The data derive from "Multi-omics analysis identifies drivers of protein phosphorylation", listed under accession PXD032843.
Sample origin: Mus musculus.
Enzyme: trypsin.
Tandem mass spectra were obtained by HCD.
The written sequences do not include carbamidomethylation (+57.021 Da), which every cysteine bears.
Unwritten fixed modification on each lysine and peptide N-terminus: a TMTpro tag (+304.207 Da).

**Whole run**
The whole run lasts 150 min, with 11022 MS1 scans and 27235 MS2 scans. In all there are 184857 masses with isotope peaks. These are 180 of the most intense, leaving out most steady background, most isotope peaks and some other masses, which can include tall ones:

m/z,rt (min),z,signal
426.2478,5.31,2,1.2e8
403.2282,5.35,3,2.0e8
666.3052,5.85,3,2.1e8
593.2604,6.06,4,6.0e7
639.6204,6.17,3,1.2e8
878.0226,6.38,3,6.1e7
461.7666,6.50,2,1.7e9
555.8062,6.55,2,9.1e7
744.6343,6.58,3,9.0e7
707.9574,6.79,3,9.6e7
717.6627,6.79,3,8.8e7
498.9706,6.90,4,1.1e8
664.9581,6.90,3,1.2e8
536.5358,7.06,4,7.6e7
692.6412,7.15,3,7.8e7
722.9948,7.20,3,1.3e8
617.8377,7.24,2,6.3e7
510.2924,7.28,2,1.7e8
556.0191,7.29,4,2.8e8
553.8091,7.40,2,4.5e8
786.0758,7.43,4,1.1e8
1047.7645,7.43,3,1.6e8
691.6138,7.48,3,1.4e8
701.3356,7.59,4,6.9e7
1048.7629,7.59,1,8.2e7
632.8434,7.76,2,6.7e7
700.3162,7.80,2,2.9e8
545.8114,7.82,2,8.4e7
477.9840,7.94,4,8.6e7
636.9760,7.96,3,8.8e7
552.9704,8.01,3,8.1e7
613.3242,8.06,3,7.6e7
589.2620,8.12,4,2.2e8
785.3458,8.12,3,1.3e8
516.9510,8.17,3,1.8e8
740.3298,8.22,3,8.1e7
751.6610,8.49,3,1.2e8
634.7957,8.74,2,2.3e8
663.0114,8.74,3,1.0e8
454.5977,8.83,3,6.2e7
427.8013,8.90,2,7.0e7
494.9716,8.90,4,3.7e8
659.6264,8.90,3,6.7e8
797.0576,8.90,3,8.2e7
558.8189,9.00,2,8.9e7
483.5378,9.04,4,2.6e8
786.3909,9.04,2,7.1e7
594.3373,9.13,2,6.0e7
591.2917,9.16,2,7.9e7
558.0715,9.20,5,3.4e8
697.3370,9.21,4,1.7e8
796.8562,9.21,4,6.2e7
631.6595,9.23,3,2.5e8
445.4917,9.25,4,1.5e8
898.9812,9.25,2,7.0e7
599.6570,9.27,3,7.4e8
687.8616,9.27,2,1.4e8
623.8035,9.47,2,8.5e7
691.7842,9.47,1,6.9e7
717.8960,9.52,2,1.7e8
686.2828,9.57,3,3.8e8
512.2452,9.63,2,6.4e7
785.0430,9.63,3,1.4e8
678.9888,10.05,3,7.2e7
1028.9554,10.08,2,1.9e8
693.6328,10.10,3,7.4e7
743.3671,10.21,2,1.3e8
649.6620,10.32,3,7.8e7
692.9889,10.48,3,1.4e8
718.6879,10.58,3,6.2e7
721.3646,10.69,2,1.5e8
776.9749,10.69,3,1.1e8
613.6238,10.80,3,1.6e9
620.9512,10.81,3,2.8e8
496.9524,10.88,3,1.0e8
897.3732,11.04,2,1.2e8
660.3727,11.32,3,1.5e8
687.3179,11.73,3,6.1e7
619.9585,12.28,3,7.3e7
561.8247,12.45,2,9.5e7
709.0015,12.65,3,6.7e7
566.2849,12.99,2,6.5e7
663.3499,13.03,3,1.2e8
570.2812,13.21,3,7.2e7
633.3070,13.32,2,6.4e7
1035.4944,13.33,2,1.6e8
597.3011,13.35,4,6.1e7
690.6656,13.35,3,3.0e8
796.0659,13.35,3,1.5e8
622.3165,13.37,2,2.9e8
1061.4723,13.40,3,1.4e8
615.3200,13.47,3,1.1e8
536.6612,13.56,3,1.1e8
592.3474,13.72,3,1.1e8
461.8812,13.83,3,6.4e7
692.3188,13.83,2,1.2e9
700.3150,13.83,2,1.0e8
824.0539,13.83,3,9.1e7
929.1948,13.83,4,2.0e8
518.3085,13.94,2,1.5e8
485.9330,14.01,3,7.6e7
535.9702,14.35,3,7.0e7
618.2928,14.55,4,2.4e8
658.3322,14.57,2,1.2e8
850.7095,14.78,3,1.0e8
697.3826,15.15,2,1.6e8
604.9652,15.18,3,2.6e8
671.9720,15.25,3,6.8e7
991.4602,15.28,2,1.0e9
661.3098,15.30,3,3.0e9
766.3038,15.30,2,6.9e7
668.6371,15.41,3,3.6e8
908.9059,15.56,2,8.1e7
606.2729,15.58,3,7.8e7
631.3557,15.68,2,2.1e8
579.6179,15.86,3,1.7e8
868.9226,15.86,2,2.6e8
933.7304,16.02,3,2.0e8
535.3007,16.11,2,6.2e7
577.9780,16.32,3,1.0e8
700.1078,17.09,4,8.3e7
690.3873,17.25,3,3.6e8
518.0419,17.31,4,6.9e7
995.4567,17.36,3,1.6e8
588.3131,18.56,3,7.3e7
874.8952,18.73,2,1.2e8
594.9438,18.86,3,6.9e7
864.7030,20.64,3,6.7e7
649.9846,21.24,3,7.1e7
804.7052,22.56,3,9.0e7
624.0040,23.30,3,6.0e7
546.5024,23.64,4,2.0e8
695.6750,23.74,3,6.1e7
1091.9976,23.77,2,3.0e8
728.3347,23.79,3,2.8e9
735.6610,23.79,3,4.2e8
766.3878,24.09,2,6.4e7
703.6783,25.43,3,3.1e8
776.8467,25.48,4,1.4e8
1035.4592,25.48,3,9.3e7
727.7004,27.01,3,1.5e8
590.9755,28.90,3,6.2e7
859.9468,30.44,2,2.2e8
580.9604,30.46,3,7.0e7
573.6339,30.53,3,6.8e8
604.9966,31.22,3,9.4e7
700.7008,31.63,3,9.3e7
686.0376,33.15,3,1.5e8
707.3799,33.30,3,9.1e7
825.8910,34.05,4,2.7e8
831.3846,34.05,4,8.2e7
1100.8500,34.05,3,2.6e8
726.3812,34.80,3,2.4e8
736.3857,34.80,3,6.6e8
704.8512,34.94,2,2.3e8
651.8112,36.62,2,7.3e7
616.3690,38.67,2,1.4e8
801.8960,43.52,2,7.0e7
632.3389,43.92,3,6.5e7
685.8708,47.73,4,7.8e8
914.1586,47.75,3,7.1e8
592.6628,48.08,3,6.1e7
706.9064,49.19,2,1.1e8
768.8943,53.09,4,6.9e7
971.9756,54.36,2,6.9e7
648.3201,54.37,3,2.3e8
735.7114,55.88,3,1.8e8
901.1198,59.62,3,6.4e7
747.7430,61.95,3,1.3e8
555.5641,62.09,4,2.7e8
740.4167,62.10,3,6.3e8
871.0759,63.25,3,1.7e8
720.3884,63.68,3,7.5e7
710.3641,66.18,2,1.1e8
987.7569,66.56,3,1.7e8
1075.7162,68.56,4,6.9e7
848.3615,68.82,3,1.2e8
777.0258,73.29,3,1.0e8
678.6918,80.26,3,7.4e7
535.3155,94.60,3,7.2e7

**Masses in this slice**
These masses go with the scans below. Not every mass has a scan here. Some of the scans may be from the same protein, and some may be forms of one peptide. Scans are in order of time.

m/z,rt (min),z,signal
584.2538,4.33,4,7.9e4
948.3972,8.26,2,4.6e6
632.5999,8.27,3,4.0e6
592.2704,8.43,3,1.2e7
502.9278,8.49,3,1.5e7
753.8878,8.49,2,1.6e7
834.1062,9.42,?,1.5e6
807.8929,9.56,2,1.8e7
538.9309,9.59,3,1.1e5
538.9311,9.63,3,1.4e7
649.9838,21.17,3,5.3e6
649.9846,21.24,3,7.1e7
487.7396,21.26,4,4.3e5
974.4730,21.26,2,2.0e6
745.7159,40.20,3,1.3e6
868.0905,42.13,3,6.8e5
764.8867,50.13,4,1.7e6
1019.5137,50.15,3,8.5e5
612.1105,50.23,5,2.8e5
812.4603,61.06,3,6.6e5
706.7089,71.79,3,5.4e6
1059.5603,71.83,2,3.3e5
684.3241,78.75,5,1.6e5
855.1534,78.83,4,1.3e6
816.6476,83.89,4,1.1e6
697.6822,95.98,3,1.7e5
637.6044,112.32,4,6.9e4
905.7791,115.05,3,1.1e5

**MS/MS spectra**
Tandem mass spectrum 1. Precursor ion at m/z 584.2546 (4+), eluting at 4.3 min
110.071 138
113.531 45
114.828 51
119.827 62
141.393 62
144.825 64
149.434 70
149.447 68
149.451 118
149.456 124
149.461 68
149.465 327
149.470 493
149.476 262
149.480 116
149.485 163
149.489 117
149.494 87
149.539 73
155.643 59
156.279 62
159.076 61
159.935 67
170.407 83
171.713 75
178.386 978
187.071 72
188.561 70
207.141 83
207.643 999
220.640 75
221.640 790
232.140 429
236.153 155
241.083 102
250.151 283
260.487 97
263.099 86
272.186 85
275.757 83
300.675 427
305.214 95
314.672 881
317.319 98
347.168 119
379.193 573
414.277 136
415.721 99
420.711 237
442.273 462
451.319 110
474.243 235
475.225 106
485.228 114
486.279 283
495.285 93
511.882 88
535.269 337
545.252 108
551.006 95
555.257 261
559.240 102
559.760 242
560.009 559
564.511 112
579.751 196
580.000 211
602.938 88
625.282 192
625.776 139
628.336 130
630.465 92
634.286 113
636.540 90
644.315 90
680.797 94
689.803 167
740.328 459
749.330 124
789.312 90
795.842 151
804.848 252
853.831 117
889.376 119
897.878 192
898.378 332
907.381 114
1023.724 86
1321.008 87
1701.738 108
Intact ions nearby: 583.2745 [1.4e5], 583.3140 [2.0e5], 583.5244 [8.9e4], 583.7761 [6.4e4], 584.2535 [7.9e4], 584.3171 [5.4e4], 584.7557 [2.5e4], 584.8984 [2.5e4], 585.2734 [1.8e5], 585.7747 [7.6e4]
Interpreted peaks: immonium H at 110.07, int. GE-CO at 159.08, int. GE at 187.07, b1 2+ at 221.64, y2 at 232.14, b2 2+ at 250.15, tag ion at 305.21, b3 2+ at 314.67, b4 2+ at 379.19, a1 at 414.28, b5-H3PO4 2+ at 420.71, b1 at 442.27, y5 at 474.24, b6-H3PO4 2+ at 485.23, precursor-H3PO4 4+ at 559.76, precursor-H3PO4 4+ M+1 at 560.01, precursor-H2O 4+ at 579.75, precursor-NH3 4+ at 580.00, y11-H2O 2+ at 625.28, y11-NH3 2+ at 625.78, b3 at 628.34, y11 2+ at 634.29, y12-H2O 2+ at 689.80, y13-H3PO4 2+ at 740.33, y13 2+ at 789.31, y14-H3PO4 2+ at 804.85, y14 2+ at 853.83, y16-H3PO4 2+ at 897.88, y16-H3PO4 2+ M+1 at 898.38
Assignment: HGEET(+79.97)EEERSYEGANGR
ID confidence: 80%
Alternatives: HGEETEEERS(+79.97)YEGANGR, probability 20%
The fragments leave the site open.
Protein: Secretogranin-1 (Chgb, P16014)

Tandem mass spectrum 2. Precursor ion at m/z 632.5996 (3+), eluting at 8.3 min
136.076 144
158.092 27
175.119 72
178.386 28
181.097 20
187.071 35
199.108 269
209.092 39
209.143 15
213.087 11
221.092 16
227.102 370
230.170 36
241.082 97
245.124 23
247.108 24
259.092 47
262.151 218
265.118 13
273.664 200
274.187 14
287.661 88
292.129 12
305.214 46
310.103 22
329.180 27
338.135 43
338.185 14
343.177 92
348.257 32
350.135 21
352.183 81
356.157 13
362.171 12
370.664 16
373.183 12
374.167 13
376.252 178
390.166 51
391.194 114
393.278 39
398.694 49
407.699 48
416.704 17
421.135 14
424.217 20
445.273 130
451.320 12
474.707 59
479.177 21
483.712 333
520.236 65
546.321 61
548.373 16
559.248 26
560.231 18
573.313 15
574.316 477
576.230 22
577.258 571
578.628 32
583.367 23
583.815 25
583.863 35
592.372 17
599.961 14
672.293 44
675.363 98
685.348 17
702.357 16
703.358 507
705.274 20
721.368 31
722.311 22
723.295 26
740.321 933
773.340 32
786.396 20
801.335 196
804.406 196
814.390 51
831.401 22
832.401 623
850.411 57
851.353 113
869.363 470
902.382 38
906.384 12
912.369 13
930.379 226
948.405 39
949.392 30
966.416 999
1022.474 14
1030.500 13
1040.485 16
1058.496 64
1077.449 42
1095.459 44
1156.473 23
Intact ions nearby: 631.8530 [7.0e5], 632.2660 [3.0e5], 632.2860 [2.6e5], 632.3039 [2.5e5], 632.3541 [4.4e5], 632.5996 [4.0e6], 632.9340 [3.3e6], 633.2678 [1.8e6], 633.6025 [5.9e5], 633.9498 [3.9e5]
Interpreted peaks: immonium Y at 136.08, y1-NH3 at 158.09, y1 at 175.12, int. GE at 187.07, int. EP-CO at 199.11, int. EP-H2O at 209.09, int. YG at 221.09, int. EP at 227.10, int. EE-H2O at 241.08, y2-NH3 at 245.12, int. EE at 259.09, y2 at 262.15, tag ion at 305.21, a1 at 348.26, int. EYG at 350.14, y6 2+ at 370.66, y3-H2O at 373.18, y3-NH3 at 374.17, b1 at 376.25, int. PEY at 390.17, y3 at 391.19, b2-H3PO4 at 445.27, y8-H2O 2+ at 474.71, int. EYGE at 479.18, y8 2+ at 483.71, y4 at 520.24, y5-H2O at 559.25, y5-NH3 at 560.23, b3-H3PO4 at 574.32, int. PEYGE at 576.23, y5 at 577.26, b3 at 672.29, b4-H3PO4 at 703.36, int. PEYGEE at 705.27, y6-H2O at 722.31, y6-NH3 at 723.30, y6 at 740.32, a4 at 773.34, b4 at 801.34, b5-H3PO4 at 832.40, y7-H2O at 851.35, y7 at 869.36, a5 at 902.38, b5-H2O at 912.37, b5 at 930.38, y8-H2O at 948.41, y8-NH3 at 949.39, y8 at 966.42, b7-H3PO4 at 1058.50, y9-H2O at 1077.45, y9 at 1095.46, b7 at 1156.47
Assignment: AS(+79.97)EEEPEYGEESR
ID confidence: 99%
Protein: Secretogranin-1 (Chgb, P16014)

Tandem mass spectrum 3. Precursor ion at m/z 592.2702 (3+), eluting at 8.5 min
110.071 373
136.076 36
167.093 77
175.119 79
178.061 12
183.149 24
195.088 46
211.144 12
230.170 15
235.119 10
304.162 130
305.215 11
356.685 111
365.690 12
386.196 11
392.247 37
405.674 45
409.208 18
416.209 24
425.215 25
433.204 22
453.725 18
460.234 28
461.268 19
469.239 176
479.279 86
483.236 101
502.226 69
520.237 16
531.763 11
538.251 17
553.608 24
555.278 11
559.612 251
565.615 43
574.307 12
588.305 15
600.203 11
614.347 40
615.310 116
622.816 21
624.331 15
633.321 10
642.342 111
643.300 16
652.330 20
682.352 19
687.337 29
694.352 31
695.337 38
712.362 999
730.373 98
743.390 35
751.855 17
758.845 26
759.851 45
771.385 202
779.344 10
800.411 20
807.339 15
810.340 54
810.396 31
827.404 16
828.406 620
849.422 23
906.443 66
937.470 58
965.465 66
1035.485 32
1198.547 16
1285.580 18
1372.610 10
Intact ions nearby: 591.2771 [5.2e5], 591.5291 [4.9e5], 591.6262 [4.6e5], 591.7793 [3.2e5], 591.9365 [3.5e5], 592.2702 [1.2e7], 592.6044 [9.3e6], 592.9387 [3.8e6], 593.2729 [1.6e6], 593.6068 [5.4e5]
Interpreted peaks: immonium H at 110.07, immonium Y at 136.08, int. GH-CO at 167.09, y1 at 175.12, int. PL-CO at 183.15, int. GH at 195.09, int. PL at 211.14, int. HP at 235.12, y2 at 304.16, tag ion at 305.22, y6-H3PO4 2+ at 356.69, b1 at 392.25, y6 2+ at 405.67, y7-H3PO4 2+ at 425.22, y3 at 433.20, y8-H3PO4 2+ at 453.73, b2-H2O at 461.27, b2 at 479.28, b6 2+ at 483.24, y4-H3PO4 at 502.23, b7 2+ at 531.76, precursor-H3PO4 3+ at 559.61, b8 2+ at 588.31, y4 at 600.20, a3 at 614.35, y5-H3PO4 at 615.31, b9-H3PO4 2+ at 622.82, b3-H2O at 624.33, b3 at 642.34, y11-H3PO4 2+ at 643.30, b10-H3PO4 2+ at 687.34, y6-H3PO4 at 712.36, a4 at 743.39, b11-H3PO4 2+ at 751.86, b4 at 771.39, a5 at 800.41, y6 at 810.34, b5-H2O at 810.40, b5 at 828.41, y7-H3PO4 at 849.42, y8-H3PO4 at 906.44, a6 at 937.47, b6 at 965.47, y9-H3PO4 at 1035.49, y10-H3PO4 at 1198.55, y11-H3PO4 at 1285.58
Assignment: SSYEGHPLS(+79.97)EER
ID confidence: 99%
Protein: Secretogranin-1 (Chgb, P16014)

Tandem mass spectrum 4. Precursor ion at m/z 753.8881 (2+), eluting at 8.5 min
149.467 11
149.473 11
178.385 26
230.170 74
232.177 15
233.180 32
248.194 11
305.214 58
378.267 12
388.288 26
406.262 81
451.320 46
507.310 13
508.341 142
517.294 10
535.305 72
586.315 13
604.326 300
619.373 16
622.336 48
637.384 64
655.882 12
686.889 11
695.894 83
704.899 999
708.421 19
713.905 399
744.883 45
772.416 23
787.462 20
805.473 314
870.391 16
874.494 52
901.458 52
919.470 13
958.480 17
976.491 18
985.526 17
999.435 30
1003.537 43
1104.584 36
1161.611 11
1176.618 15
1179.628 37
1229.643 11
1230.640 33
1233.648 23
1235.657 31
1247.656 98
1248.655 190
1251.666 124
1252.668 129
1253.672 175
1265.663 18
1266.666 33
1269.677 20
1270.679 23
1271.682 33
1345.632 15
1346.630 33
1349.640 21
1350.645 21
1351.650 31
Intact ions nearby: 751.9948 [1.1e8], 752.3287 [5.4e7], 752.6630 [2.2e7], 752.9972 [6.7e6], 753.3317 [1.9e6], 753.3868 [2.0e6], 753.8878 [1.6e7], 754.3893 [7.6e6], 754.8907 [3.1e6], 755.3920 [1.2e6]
Interpreted peaks: tag ion at 305.21, a1 at 378.27, b1 at 406.26, y1 at 451.32, a2 at 507.31, y2 at 508.34, b2-H2O at 517.29, b2 at 535.31, b3-H3PO4 at 604.33, y3-H2O at 619.37, y3 at 637.38, precursor-H3PO4 2+ at 704.90, y4 at 708.42, precursor-H2O 2+ at 744.88, b5-H3PO4 at 772.42, y5-H2O at 787.46, y5 at 805.47, b5 at 870.39, y6-H3PO4 at 874.49, b6-H3PO4 at 901.46, b7-H3PO4 at 958.48, b6 at 999.44, y7-H3PO4 at 1003.54
Assignment: TES(+79.97)PAEGK
ID confidence: 99%
Protein: Matrin-3 (Matr3, Q8K310)

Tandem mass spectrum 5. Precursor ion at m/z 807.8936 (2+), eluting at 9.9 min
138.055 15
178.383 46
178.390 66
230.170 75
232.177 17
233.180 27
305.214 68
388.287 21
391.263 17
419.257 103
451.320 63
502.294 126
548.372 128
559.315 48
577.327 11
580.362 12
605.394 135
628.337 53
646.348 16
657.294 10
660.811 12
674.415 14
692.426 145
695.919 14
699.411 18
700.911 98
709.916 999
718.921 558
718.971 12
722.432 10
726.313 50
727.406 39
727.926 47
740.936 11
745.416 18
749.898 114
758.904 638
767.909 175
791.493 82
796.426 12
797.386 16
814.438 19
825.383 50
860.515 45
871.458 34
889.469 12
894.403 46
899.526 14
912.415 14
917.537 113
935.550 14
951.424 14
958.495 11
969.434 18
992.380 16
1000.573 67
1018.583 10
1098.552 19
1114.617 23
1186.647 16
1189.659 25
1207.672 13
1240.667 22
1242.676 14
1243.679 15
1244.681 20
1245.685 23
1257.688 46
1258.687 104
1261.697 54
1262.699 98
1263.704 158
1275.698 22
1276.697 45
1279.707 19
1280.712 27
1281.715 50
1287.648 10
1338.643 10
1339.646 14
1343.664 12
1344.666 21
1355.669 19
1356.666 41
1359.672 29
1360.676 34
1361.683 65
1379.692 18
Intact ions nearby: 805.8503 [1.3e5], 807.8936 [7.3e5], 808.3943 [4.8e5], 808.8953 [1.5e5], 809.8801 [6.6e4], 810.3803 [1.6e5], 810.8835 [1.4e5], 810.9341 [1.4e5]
Interpreted peaks: tag ion at 305.21, a1 at 391.26, b1 at 419.26, y1 at 451.32, b2-H3PO4 at 502.29, y2 at 548.37, b3-H3PO4 at 559.32, y3 at 605.39, b3 at 657.29, y4-H2O at 674.42, y4 at 692.43, b4-H3PO4 at 726.31, precursor-H3PO4 2+ at 758.90, y5 at 791.49, b5-H3PO4 at 825.38, y6-H3PO4 at 860.52, b6-H3PO4 at 912.42, y7-H3PO4 at 917.54, y6 at 958.50, b7-H3PO4 at 969.43, b6-H2O at 992.38, y8-H3PO4 at 1098.55
Assignment: NT(+79.97)GS(+79.97)VSGPK
ID confidence: 98%
Protein: Solute carrier family 12 member 1 (Slc12a1, P55014)

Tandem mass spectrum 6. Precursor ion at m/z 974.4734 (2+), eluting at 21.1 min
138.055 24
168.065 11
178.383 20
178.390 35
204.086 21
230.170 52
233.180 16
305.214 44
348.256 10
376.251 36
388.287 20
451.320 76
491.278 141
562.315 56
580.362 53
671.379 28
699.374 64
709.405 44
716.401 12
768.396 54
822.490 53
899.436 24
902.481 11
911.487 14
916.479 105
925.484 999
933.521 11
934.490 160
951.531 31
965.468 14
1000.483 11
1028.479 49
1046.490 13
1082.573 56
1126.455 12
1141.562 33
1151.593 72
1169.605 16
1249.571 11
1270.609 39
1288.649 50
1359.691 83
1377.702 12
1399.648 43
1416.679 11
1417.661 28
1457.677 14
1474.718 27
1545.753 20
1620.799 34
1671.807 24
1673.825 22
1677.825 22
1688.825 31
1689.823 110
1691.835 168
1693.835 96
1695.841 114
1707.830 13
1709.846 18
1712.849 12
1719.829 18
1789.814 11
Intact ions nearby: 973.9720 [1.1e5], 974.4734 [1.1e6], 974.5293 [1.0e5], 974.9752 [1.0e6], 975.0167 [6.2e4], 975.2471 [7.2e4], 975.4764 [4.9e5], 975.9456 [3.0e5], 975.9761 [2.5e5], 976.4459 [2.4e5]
Interpreted peaks: tag ion at 305.21, a1 at 348.26, b1 at 376.25, y1 at 451.32, b2 at 491.28, b3 at 562.32, y2 at 580.36, a4 at 671.38, b4 at 699.37, y3 at 709.41, b5-H3PO4 at 768.40, y4 at 822.49, b6-H3PO4 at 899.44, precursor-H3PO4 2+ at 925.48, y5-H2O at 933.52, y5 at 951.53, precursor-H2O 2+ at 965.47, b7-H3PO4 at 1028.48, y6 at 1082.57, b7 at 1126.46, b8-H3PO4 at 1141.56, y7-H3PO4 at 1151.59, y7 at 1249.57, b9-H3PO4 at 1270.61, y8-H3PO4 at 1288.65, y9-H3PO4 at 1359.69, b10-H3PO4 at 1399.65, y9 at 1457.68, y10-H3PO4 at 1474.72
Assignment: ADAHS(+79.97)MELEEK
ID confidence: 99%
Protein: Secretogranin-1 (Chgb, P16014)

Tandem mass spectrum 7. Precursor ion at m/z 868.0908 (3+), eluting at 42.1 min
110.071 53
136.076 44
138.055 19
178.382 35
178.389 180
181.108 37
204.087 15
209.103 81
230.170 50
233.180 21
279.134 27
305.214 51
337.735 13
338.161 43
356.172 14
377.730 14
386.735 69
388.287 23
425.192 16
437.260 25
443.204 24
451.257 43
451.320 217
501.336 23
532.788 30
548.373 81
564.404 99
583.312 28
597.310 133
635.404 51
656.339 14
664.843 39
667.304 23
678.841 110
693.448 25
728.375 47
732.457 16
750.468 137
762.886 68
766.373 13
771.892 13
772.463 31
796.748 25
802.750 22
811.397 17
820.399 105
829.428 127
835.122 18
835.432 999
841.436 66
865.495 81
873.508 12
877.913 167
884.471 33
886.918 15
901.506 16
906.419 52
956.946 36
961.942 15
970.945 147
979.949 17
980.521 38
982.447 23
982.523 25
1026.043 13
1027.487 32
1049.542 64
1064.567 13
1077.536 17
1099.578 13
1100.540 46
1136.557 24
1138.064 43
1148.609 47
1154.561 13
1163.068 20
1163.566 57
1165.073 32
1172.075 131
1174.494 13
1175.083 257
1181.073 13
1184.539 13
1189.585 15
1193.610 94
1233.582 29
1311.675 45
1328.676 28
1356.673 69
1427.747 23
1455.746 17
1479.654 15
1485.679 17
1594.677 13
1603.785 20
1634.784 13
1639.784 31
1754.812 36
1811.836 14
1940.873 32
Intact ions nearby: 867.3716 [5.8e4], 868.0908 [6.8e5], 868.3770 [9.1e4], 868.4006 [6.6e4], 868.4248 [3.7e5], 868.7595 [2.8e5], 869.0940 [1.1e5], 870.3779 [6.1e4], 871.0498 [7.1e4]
Interpreted peaks: immonium Y at 136.08, tag ion at 305.21, b4-H2O 2+ at 377.73, b4 2+ at 386.74, b5 2+ at 451.26, y1 at 451.32, b2 at 501.34, b6 2+ at 532.79, y2 at 564.40, b7 2+ at 597.31, y9-H3PO4 2+ at 656.34, b8 2+ at 678.84, y3 at 693.45, b9 2+ at 728.38, y4-H2O at 732.46, y4 at 750.47, b10-H3PO4 2+ at 762.89, b4 at 772.46, b11-H3PO4 2+ at 820.40, precursor-H3PO4 3+ at 835.43, y5 at 865.50, a5 at 873.51, b12-H3PO4 2+ at 877.91, b5-NH3 at 884.47, b5 at 901.51, b13-H3PO4 2+ at 906.42, b14-H3PO4 2+ at 970.95, y6 at 980.52, b15-H3PO4 2+ at 1027.49, y7-H3PO4 at 1049.54, b6 at 1064.57, y8-H3PO4 at 1148.61, b7 at 1193.61, y9-H3PO4 at 1311.68, a8 at 1328.68, b8 at 1356.67, a9 at 1427.75, b9 at 1455.75, y11-H3PO4 at 1603.79, b11-H3PO4 at 1639.78, b12-H3PO4 at 1754.81, b13-H3PO4 at 1811.84, b14-H3PO4 at 1940.87
Assignment: PVRDEYEYVS(+79.97)DDGELK
ID confidence: 99%
Protein: Lysine-specific demethylase PHF2 (Phf2, Q9WTU0)

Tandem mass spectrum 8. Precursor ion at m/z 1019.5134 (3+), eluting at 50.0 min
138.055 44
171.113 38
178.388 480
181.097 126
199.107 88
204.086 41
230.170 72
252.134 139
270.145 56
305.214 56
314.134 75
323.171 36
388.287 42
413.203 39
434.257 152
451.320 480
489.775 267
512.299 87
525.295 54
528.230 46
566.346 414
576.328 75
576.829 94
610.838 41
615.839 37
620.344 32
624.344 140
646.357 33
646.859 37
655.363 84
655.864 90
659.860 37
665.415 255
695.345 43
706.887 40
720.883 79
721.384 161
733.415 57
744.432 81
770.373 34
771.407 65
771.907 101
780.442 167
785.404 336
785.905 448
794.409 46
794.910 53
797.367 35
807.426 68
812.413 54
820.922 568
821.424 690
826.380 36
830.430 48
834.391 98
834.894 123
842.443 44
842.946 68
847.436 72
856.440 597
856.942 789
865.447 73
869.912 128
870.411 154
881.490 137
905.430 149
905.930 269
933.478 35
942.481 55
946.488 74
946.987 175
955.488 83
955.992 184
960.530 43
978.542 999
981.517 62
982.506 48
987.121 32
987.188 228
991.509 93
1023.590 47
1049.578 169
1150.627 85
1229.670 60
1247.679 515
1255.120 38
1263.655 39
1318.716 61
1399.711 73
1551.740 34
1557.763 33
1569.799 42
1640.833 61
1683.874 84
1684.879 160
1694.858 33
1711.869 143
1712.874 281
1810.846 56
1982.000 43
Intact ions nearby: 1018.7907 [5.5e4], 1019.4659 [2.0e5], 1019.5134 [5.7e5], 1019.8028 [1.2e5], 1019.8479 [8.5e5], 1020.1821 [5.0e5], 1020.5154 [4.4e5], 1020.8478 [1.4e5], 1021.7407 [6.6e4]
Interpreted peaks: int. PT-CO at 171.11, int. PT-H2O at 181.10, int. PT at 199.11, int. APT-H2O at 252.13, int. APT at 270.15, tag ion at 305.21, int. PTD at 314.13, int. PTDV at 413.20, b1 at 434.26, y1 at 451.32, y6 2+ at 489.78, b7-H3PO4 2+ at 512.30, y7 2+ at 525.30, int. PTDVD at 528.23, y2 at 566.35, b8-H3PO4 2+ at 576.33, b8-H3PO4 2+ M+1 at 576.83, y9 2+ at 624.34, b10-H3PO4 2+ at 655.36, b10-H3PO4 2+ M+1 at 655.86, y10 2+ at 659.86, y3 at 665.42, b10-H2O 2+ at 695.35, b11-H3PO4 2+ at 720.88, b4 at 744.43, y4 at 780.44, b12-H3PO4 2+ at 785.40, b12-H3PO4 2+ M+1 at 785.91, b13-H3PO4 2+ at 820.92, b13-H3PO4 2+ M+1 at 821.42, b12 2+ at 834.39, b12 2+ M+1 at 834.89, b14-H3PO4 2+ at 856.44, b14-H3PO4 2+ M+1 at 856.94, b13 2+ at 869.91, b13 2+ M+1 at 870.41, y5 at 881.49, b14 2+ at 905.43, b14 2+ M+1 at 905.93, b16-H3PO4 2+ at 955.49, b16-H3PO4 2+ M+1 at 955.99, y6-H2O at 960.53, y6 at 978.54, b7-H3PO4 at 1023.59, y7 at 1049.58, y8 at 1150.63, y9-H2O at 1229.67, y9 at 1247.68, y10 at 1318.72, b12-H3PO4 at 1569.80, b13-H3PO4 at 1640.83, b14-H3PO4 at 1711.87, b14-H3PO4 M+1 at 1712.87
Assignment: EGPRPLS(+79.97)QSAMEAAPTAPTDVDK
ID confidence: 98%
Protein: Paralemmin-3 (Palm3, A2TJV2)

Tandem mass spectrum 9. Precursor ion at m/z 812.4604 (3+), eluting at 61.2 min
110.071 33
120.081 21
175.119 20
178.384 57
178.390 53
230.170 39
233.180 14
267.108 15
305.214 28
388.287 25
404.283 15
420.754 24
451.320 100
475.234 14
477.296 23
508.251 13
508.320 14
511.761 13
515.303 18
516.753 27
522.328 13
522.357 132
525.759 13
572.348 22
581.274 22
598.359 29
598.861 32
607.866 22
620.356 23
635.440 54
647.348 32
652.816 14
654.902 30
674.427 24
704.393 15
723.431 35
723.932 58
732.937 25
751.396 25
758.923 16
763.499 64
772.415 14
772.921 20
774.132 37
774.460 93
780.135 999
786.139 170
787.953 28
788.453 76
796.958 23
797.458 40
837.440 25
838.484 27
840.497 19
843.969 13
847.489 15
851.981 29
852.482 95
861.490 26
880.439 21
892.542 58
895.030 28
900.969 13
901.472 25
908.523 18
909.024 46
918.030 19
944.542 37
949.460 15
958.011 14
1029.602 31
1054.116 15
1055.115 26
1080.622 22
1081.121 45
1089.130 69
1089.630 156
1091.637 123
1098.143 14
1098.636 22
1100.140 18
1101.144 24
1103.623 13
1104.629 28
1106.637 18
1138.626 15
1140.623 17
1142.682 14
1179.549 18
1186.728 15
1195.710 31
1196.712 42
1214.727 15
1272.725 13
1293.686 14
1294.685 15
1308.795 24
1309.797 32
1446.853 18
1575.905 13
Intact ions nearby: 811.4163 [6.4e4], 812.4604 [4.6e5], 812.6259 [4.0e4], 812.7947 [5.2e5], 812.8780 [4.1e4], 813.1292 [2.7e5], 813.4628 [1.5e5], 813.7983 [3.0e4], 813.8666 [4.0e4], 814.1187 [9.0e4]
Interpreted peaks: immonium H at 110.07, tag ion at 305.21, b1 at 404.28, b5-H3PO4 2+ at 420.75, y1 at 451.32, b6-H3PO4 2+ at 477.30, int. IHEQ at 508.25, y6 2+ at 515.30, y2 at 522.36, b8-H3PO4 2+ at 598.36, b8-H3PO4 2+ M+1 at 598.86, y3 at 635.44, b8 2+ at 647.35, b9-H3PO4 2+ at 654.90, b3 at 674.43, b10-H3PO4 2+ at 723.43, b10-H3PO4 2+ M+1 at 723.93, y4 at 763.50, b10 2+ at 772.42, b10 2+ M+1 at 772.92, b11-H3PO4 2+ at 787.95, b5-H3PO4 at 840.50, b12-H3PO4 2+ at 851.98, y5 at 892.54, b12 2+ at 900.97, b12 2+ M+1 at 901.47, b13-H3PO4 2+ at 908.52, y6 at 1029.60, y7 at 1142.68, b8-H3PO4 at 1195.71, b8-H3PO4 M+1 at 1196.71, b8 at 1293.69, b8 M+1 at 1294.69, b9-H3PO4 at 1308.80, b9-H3PO4 M+1 at 1309.80
Assignment: VNRPS(+79.97)LLEIHEQLAK
ID confidence: 99%
Protein: Solute carrier family 12 member 1 (Slc12a1, P55014)

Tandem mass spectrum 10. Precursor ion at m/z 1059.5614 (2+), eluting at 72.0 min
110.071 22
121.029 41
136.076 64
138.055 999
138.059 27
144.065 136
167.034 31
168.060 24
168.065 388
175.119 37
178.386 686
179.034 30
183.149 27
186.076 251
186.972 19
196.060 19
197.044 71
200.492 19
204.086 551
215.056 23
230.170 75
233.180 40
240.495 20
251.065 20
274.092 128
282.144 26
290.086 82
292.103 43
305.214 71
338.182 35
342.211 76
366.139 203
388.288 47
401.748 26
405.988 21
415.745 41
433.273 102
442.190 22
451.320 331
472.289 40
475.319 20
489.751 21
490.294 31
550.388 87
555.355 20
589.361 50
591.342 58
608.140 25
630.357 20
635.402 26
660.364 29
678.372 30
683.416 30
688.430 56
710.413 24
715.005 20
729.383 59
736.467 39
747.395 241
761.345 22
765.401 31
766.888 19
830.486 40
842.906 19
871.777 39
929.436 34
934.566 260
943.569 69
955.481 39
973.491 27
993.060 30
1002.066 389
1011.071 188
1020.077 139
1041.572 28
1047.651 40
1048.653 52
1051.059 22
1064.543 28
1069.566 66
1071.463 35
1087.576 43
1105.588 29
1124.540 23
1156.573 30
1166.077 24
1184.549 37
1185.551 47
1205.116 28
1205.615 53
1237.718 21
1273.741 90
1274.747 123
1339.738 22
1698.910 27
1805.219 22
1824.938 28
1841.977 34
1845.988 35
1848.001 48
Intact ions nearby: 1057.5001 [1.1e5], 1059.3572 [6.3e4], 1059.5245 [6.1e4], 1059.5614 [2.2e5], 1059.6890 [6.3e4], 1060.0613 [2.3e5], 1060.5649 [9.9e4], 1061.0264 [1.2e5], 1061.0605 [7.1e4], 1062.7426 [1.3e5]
Interpreted peaks: tag ion at 305.21, b1 at 433.27, y1 at 451.32, b2 at 490.29, y2 at 550.39, b3 at 591.34, b4-H2O at 660.36, b4 at 678.37, y3 at 736.47, b5-H3PO4 at 747.40, y5 at 934.57, b7-H3PO4 at 973.49, y6 at 1047.65, y6 M+1 at 1048.65, b7 at 1071.46, b8 at 1184.55, b8 M+1 at 1185.55, y8 at 1273.74, y8 M+1 at 1274.75
Assignment: QGTSS(+79.97)PELPTWVK
ID confidence: 95%
Alternatives: QGTS(+79.97)SPELPTWVK, probability 5%
The fragments leave the site open.
Protein: Paralemmin-3 (Palm3, A2TJV2)

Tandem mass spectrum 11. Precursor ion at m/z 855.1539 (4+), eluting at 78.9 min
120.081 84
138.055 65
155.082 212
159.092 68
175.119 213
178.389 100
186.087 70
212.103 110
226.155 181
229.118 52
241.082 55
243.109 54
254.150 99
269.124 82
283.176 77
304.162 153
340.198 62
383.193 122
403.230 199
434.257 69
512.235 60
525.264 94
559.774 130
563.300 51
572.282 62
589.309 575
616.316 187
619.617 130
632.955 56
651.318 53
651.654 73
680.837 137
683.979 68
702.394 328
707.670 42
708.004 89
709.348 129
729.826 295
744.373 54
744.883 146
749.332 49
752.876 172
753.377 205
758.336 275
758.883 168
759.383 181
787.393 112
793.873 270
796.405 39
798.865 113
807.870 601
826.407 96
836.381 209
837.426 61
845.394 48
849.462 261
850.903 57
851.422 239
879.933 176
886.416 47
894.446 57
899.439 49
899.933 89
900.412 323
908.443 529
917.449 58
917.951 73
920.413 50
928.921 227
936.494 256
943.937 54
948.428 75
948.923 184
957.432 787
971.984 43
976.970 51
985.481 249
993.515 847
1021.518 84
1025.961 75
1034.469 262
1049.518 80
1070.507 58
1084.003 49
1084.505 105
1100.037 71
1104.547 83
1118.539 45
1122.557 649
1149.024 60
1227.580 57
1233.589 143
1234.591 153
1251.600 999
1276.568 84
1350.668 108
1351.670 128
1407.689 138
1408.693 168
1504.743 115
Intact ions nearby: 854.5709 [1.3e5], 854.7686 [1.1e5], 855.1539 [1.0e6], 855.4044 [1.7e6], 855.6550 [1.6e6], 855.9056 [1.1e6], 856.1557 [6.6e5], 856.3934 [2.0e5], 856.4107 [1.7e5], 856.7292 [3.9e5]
Interpreted peaks: immonium F at 120.08, int. GP at 155.08, immonium W at 159.09, y1 at 175.12, int. GQ at 186.09, int. GGP at 212.10, int. VE at 229.12, int. GQG at 243.11, int. PGV at 254.15, int. GGPG at 269.12, y2 at 304.16, int. PGVE at 383.19, y3 at 403.23, b1 at 434.26, int. PGVEE at 512.24, b7 2+ at 525.26, b8-H3PO4 2+ at 559.77, b2 at 563.30, y4-NH3 at 572.28, y4 at 589.31, b9-H3PO4 2+ at 616.32, b10-H3PO4 2+ at 680.84, y5 at 702.39, b11-H3PO4 2+ at 709.35, b10 2+ at 729.83, b11-H2O 2+ at 749.33, y13 2+ at 752.88, y13 2+ M+1 at 753.38, b11 2+ at 758.34, b12-H3PO4 2+ at 758.88, b12-H3PO4 2+ M+1 at 759.38, b13-H3PO4 2+ at 787.39, b12-H2O 2+ at 798.87, b12 2+ at 807.87, b13 2+ at 836.38, y6 at 849.46, precursor-NH3 4+ at 850.90, b14-H3PO4 2+ at 851.42, b15-H3PO4 2+ at 879.93, b14 2+ at 900.41, b16-H3PO4 2+ at 908.44, b15-NH3 2+ at 920.41, b15 2+ at 928.92, y7 at 936.49, b16-H2O 2+ at 948.43, b16-NH3 2+ at 948.92, b16 2+ at 957.43, b18-H3PO4 2+ at 985.48, y8 at 993.52, a7 at 1021.52, b18-NH3 2+ at 1025.96, b18 2+ at 1034.47, b7 at 1049.52, b19 2+ at 1084.00, b19 2+ M+1 at 1084.51, y9-H2O at 1104.55, b8-H3PO4 at 1118.54, y9 at 1122.56, y10-H2O at 1233.59, y10-H2O M+1 at 1234.59, y10 at 1251.60, b23-NH3 2+ at 1276.57, y11 at 1350.67, y11 M+1 at 1351.67, y12 at 1407.69, y12 M+1 at 1408.69, y13 at 1504.74
Assignment: EEGASRDS(+79.97)LEGVGQGGPGVEEGSFIWVER
ID confidence: 90%
Alternatives: EEGAS(+79.97)RDSLEGVGQGGPGVEEGSFIWVER, probability 5%
The fragments leave the site open.
Protein: Paralemmin-3 (Palm3, A2TJV2)

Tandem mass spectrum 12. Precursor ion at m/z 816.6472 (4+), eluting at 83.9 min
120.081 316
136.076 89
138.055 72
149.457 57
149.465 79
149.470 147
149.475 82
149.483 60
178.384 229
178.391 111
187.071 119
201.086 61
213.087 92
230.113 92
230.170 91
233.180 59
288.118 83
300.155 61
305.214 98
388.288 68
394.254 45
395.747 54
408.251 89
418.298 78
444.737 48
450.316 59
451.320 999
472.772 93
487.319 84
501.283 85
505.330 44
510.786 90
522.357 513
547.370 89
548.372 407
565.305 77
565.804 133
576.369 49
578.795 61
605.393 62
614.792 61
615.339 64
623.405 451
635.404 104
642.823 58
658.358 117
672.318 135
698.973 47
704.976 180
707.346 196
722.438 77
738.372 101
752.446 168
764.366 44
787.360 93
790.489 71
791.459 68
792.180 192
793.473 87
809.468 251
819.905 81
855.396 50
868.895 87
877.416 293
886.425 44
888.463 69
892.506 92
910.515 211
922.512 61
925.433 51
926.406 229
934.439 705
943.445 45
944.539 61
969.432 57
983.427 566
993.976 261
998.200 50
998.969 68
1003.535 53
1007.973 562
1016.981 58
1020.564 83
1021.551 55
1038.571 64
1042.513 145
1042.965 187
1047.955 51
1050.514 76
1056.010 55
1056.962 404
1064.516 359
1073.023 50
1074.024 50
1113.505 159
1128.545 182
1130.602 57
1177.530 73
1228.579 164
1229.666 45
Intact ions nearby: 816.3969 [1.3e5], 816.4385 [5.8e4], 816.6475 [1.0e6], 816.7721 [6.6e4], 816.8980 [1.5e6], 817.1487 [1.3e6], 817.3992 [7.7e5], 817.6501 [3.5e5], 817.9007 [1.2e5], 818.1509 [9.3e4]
Interpreted peaks: immonium F at 120.08, immonium Y at 136.08, int. GE at 187.07, int. QT at 230.11, int. TGE at 288.12, tag ion at 305.21, b4-H3PO4 2+ at 395.75, b1 at 418.30, b4 2+ at 444.74, y1 at 451.32, b2-H3PO4 at 487.32, y2-NH3 at 505.33, y7-H2O 2+ at 510.79, y2 at 522.36, b7 2+ at 578.80, y3-H2O at 605.39, y3 at 623.41, b8 2+ at 642.82, b9-H3PO4 2+ at 658.36, b9 2+ at 707.35, b10-H3PO4 2+ at 738.37, y4 at 752.45, b10 2+ at 787.36, b4-H3PO4 at 790.49, y5-H2O at 791.46, y5 at 809.47, b11-H3PO4 2+ at 819.91, b11 2+ at 868.90, b12-H3PO4 2+ at 877.42, b4 at 888.46, y6-H2O at 892.51, y6 at 910.52, b12 2+ at 926.41, b13-H3PO4 2+ at 934.44, b13 2+ at 983.43, b14-H3PO4 2+ at 1007.97, y7-H2O at 1020.56, y7-NH3 at 1021.55, y7 at 1038.57, b14-H2O 2+ at 1047.96, b14 2+ at 1056.96, b15-H3PO4 2+ at 1064.52, b15 2+ at 1113.51, b16-H3PO4 2+ at 1128.55, b16 2+ at 1177.53
Assignment: IS(+79.97)FRPGNQECYDNFLQTGETAK
ID confidence: 99%
Protein: Solute carrier family 12 member 1 (Slc12a1, P55014)

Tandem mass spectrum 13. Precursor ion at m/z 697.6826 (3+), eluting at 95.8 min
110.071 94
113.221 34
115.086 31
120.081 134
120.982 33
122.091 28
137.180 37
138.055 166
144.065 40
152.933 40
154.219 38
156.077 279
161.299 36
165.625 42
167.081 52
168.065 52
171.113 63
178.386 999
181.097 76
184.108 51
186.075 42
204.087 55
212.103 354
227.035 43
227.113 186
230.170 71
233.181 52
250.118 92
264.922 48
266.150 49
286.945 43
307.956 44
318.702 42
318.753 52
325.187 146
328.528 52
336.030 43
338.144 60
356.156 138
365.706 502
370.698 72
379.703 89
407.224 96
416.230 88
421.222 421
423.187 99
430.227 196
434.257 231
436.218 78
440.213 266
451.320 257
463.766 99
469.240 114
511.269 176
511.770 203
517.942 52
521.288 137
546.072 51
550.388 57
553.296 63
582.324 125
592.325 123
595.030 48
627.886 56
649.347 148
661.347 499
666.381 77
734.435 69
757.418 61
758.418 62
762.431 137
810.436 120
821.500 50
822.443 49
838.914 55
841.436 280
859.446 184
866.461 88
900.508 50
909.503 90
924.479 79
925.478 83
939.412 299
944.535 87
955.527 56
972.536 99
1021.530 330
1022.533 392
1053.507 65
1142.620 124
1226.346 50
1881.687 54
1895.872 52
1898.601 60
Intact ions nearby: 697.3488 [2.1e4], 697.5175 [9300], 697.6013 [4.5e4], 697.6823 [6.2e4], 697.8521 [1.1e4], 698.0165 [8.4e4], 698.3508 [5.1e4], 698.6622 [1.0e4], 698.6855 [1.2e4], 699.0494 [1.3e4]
Interpreted peaks: immonium H at 110.07, y1 at 156.08, y2 at 227.11, int. IPN at 325.19, y3-H2O at 338.14, y3 at 356.16, b1 at 434.26, int. PNLD at 440.21, y4 at 469.24, y9 2+ at 511.27, y9 2+ M+1 at 511.77, b2 at 521.29, int. PNLDL at 553.30, y5 at 582.32, b3 at 592.33, b4-H3PO4 at 661.35, int. PNLDLL at 666.38, y7 at 810.44, b6-H3PO4 at 859.45, y8 at 924.48, y8 M+1 at 925.48, b6-H2O at 939.41, b7-H3PO4 at 972.54, y9 at 1021.53, y9 M+1 at 1022.53
Assignment: ESAS(+79.97)PTIPNLDLLEAH
ID confidence: 99%
Protein: Lysine-specific demethylase PHF2 (Phf2, Q9WTU0)

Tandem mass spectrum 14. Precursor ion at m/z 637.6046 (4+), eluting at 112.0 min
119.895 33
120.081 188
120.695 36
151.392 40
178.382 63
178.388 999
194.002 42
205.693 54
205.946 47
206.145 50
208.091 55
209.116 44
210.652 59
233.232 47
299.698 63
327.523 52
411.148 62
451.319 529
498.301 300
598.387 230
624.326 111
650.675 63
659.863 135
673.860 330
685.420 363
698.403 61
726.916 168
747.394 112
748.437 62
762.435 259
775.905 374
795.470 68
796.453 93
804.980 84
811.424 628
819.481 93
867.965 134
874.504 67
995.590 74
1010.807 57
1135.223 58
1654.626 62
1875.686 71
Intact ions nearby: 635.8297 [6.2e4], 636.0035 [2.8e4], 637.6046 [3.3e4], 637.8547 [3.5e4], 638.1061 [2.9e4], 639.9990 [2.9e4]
Interpreted peaks: immonium F at 120.08, y2 2+ at 299.70, y1 at 451.32, b7-H3PO4 2+ at 498.30, y2 at 598.39, b9 2+ at 624.33, b10 2+ at 673.86, y3 at 685.42, b11-H3PO4 2+ at 698.40, b12-H3PO4 2+ at 726.92, b11 2+ at 747.39, b13-H3PO4 2+ at 762.44, b12 2+ at 775.91, y4-H2O at 795.47, y4-NH3 at 796.45, b13 2+ at 811.42, b14 2+ at 867.97, b7-H3PO4 at 995.59
Assignment: ALRPPS(+79.97)SPGVFGALQSFK
ID confidence: 95%
Protein: Lysine-specific demethylase PHF2 (Phf2, Q9WTU0)

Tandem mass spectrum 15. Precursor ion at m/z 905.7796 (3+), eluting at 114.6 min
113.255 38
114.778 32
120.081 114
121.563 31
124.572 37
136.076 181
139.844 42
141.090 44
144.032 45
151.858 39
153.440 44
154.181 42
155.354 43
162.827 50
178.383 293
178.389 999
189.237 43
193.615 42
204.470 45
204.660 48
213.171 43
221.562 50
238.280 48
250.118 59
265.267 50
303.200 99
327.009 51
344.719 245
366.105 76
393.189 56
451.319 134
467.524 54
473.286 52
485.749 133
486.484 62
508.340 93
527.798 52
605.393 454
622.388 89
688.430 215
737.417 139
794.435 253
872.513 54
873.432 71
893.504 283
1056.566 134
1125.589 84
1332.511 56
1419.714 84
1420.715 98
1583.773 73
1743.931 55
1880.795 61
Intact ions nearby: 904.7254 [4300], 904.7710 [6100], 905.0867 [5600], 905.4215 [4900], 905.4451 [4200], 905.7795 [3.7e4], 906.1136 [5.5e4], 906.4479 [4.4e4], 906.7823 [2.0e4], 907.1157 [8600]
Interpreted peaks: immonium F at 120.08, immonium Y at 136.08, y3 2+ at 303.20, y4-H3PO4 2+ at 344.72, int. PST(+79.97) at 366.11, y1 at 451.32, y6 2+ at 485.75, y2 at 508.34, y3 at 605.39, b3 at 622.39, y4-H3PO4 at 688.43, b4 at 737.42, b5 at 794.44, y6-H3PO4 at 872.51, y5 at 873.43, b6 at 893.50, b7 at 1056.57, b8-H2O at 1125.59, b10 at 1419.71, b10 M+1 at 1420.72
Assignment: GFLDGVYSFEYYPST(+79.97)PGK
ID confidence: 95%
Protein: Filamin-B (Flnb, Q80X90)

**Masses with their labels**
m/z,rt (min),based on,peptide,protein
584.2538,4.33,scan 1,HGEET(+79.97)EEERSYEGANGR (site uncertain),Chgb
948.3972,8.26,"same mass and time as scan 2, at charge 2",AS(+79.97)EEEPEYGEESR,Chgb
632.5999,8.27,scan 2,AS(+79.97)EEEPEYGEESR,Chgb
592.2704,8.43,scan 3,SSYEGHPLS(+79.97)EER,Chgb
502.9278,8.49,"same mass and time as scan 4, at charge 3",TES(+79.97)PAEGK,Matr3
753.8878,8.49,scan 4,TES(+79.97)PAEGK,Matr3
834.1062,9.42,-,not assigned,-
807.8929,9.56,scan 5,NT(+79.97)GS(+79.97)VSGPK,Slc12a1
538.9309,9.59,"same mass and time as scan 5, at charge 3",NT(+79.97)GS(+79.97)VSGPK,Slc12a1
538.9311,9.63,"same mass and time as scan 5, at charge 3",NT(+79.97)GS(+79.97)VSGPK,Slc12a1
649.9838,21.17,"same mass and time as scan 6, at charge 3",ADAHS(+79.97)MELEEK,Chgb
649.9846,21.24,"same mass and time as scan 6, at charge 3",ADAHS(+79.97)MELEEK,Chgb
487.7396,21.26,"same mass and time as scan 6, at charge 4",ADAHS(+79.97)MELEEK,Chgb
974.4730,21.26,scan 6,ADAHS(+79.97)MELEEK,Chgb
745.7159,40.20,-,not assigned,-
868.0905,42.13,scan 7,PVRDEYEYVS(+79.97)DDGELK,Phf2
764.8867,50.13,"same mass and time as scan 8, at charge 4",EGPRPLS(+79.97)QSAMEAAPTAPTDVDK,Palm3
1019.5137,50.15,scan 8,EGPRPLS(+79.97)QSAMEAAPTAPTDVDK,Palm3
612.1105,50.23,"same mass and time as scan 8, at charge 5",EGPRPLS(+79.97)QSAMEAAPTAPTDVDK,Palm3
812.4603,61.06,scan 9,VNRPS(+79.97)LLEIHEQLAK,Slc12a1
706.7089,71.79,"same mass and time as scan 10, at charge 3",QGTSS(+79.97)PELPTWVK (site uncertain),Palm3
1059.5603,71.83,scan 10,QGTSS(+79.97)PELPTWVK (site uncertain),Palm3
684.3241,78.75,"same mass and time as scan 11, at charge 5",EEGASRDS(+79.97)LEGVGQGGPGVEEGSFIWVER (site uncertain),Palm3
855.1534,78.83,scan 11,EEGASRDS(+79.97)LEGVGQGGPGVEEGSFIWVER (site uncertain),Palm3
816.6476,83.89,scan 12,IS(+79.97)FRPGNQECYDNFLQTGETAK,Slc12a1
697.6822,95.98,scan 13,ESAS(+79.97)PTIPNLDLLEAH,Phf2
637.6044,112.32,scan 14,ALRPPS(+79.97)SPGVFGALQSFK,Phf2
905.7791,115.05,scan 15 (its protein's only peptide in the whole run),GFLDGVYSFEYYPST(+79.97)PGK,Flnb (rests on one peptide)

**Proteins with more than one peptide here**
- Scans 1, 2, 3 and 6: 4 peptides of Secretogranin-1 (Chgb, P16014). These scans cover residues 216-226, 300-311, 341-353 and 399-415 of its 677 residues.
- Scans 5, 9 and 12: 3 peptides of Solute carrier family 12 member 1 (Slc12a1, P55014). These scans cover residues 56-77 and 113-136 of its 1095 residues.
- Scans 7, 13 and 14: 3 peptides of Lysine-specific demethylase PHF2 (Phf2, Q9WTU0). These scans cover residues 533-548, 645-662 and 668-683 of its 1096 residues.
- Scans 8, 10 and 11: 3 peptides of Paralemmin-3 (Palm3, A2TJV2). These scans cover residues 133-155, 266-278 and 328-356 of its 734 residues.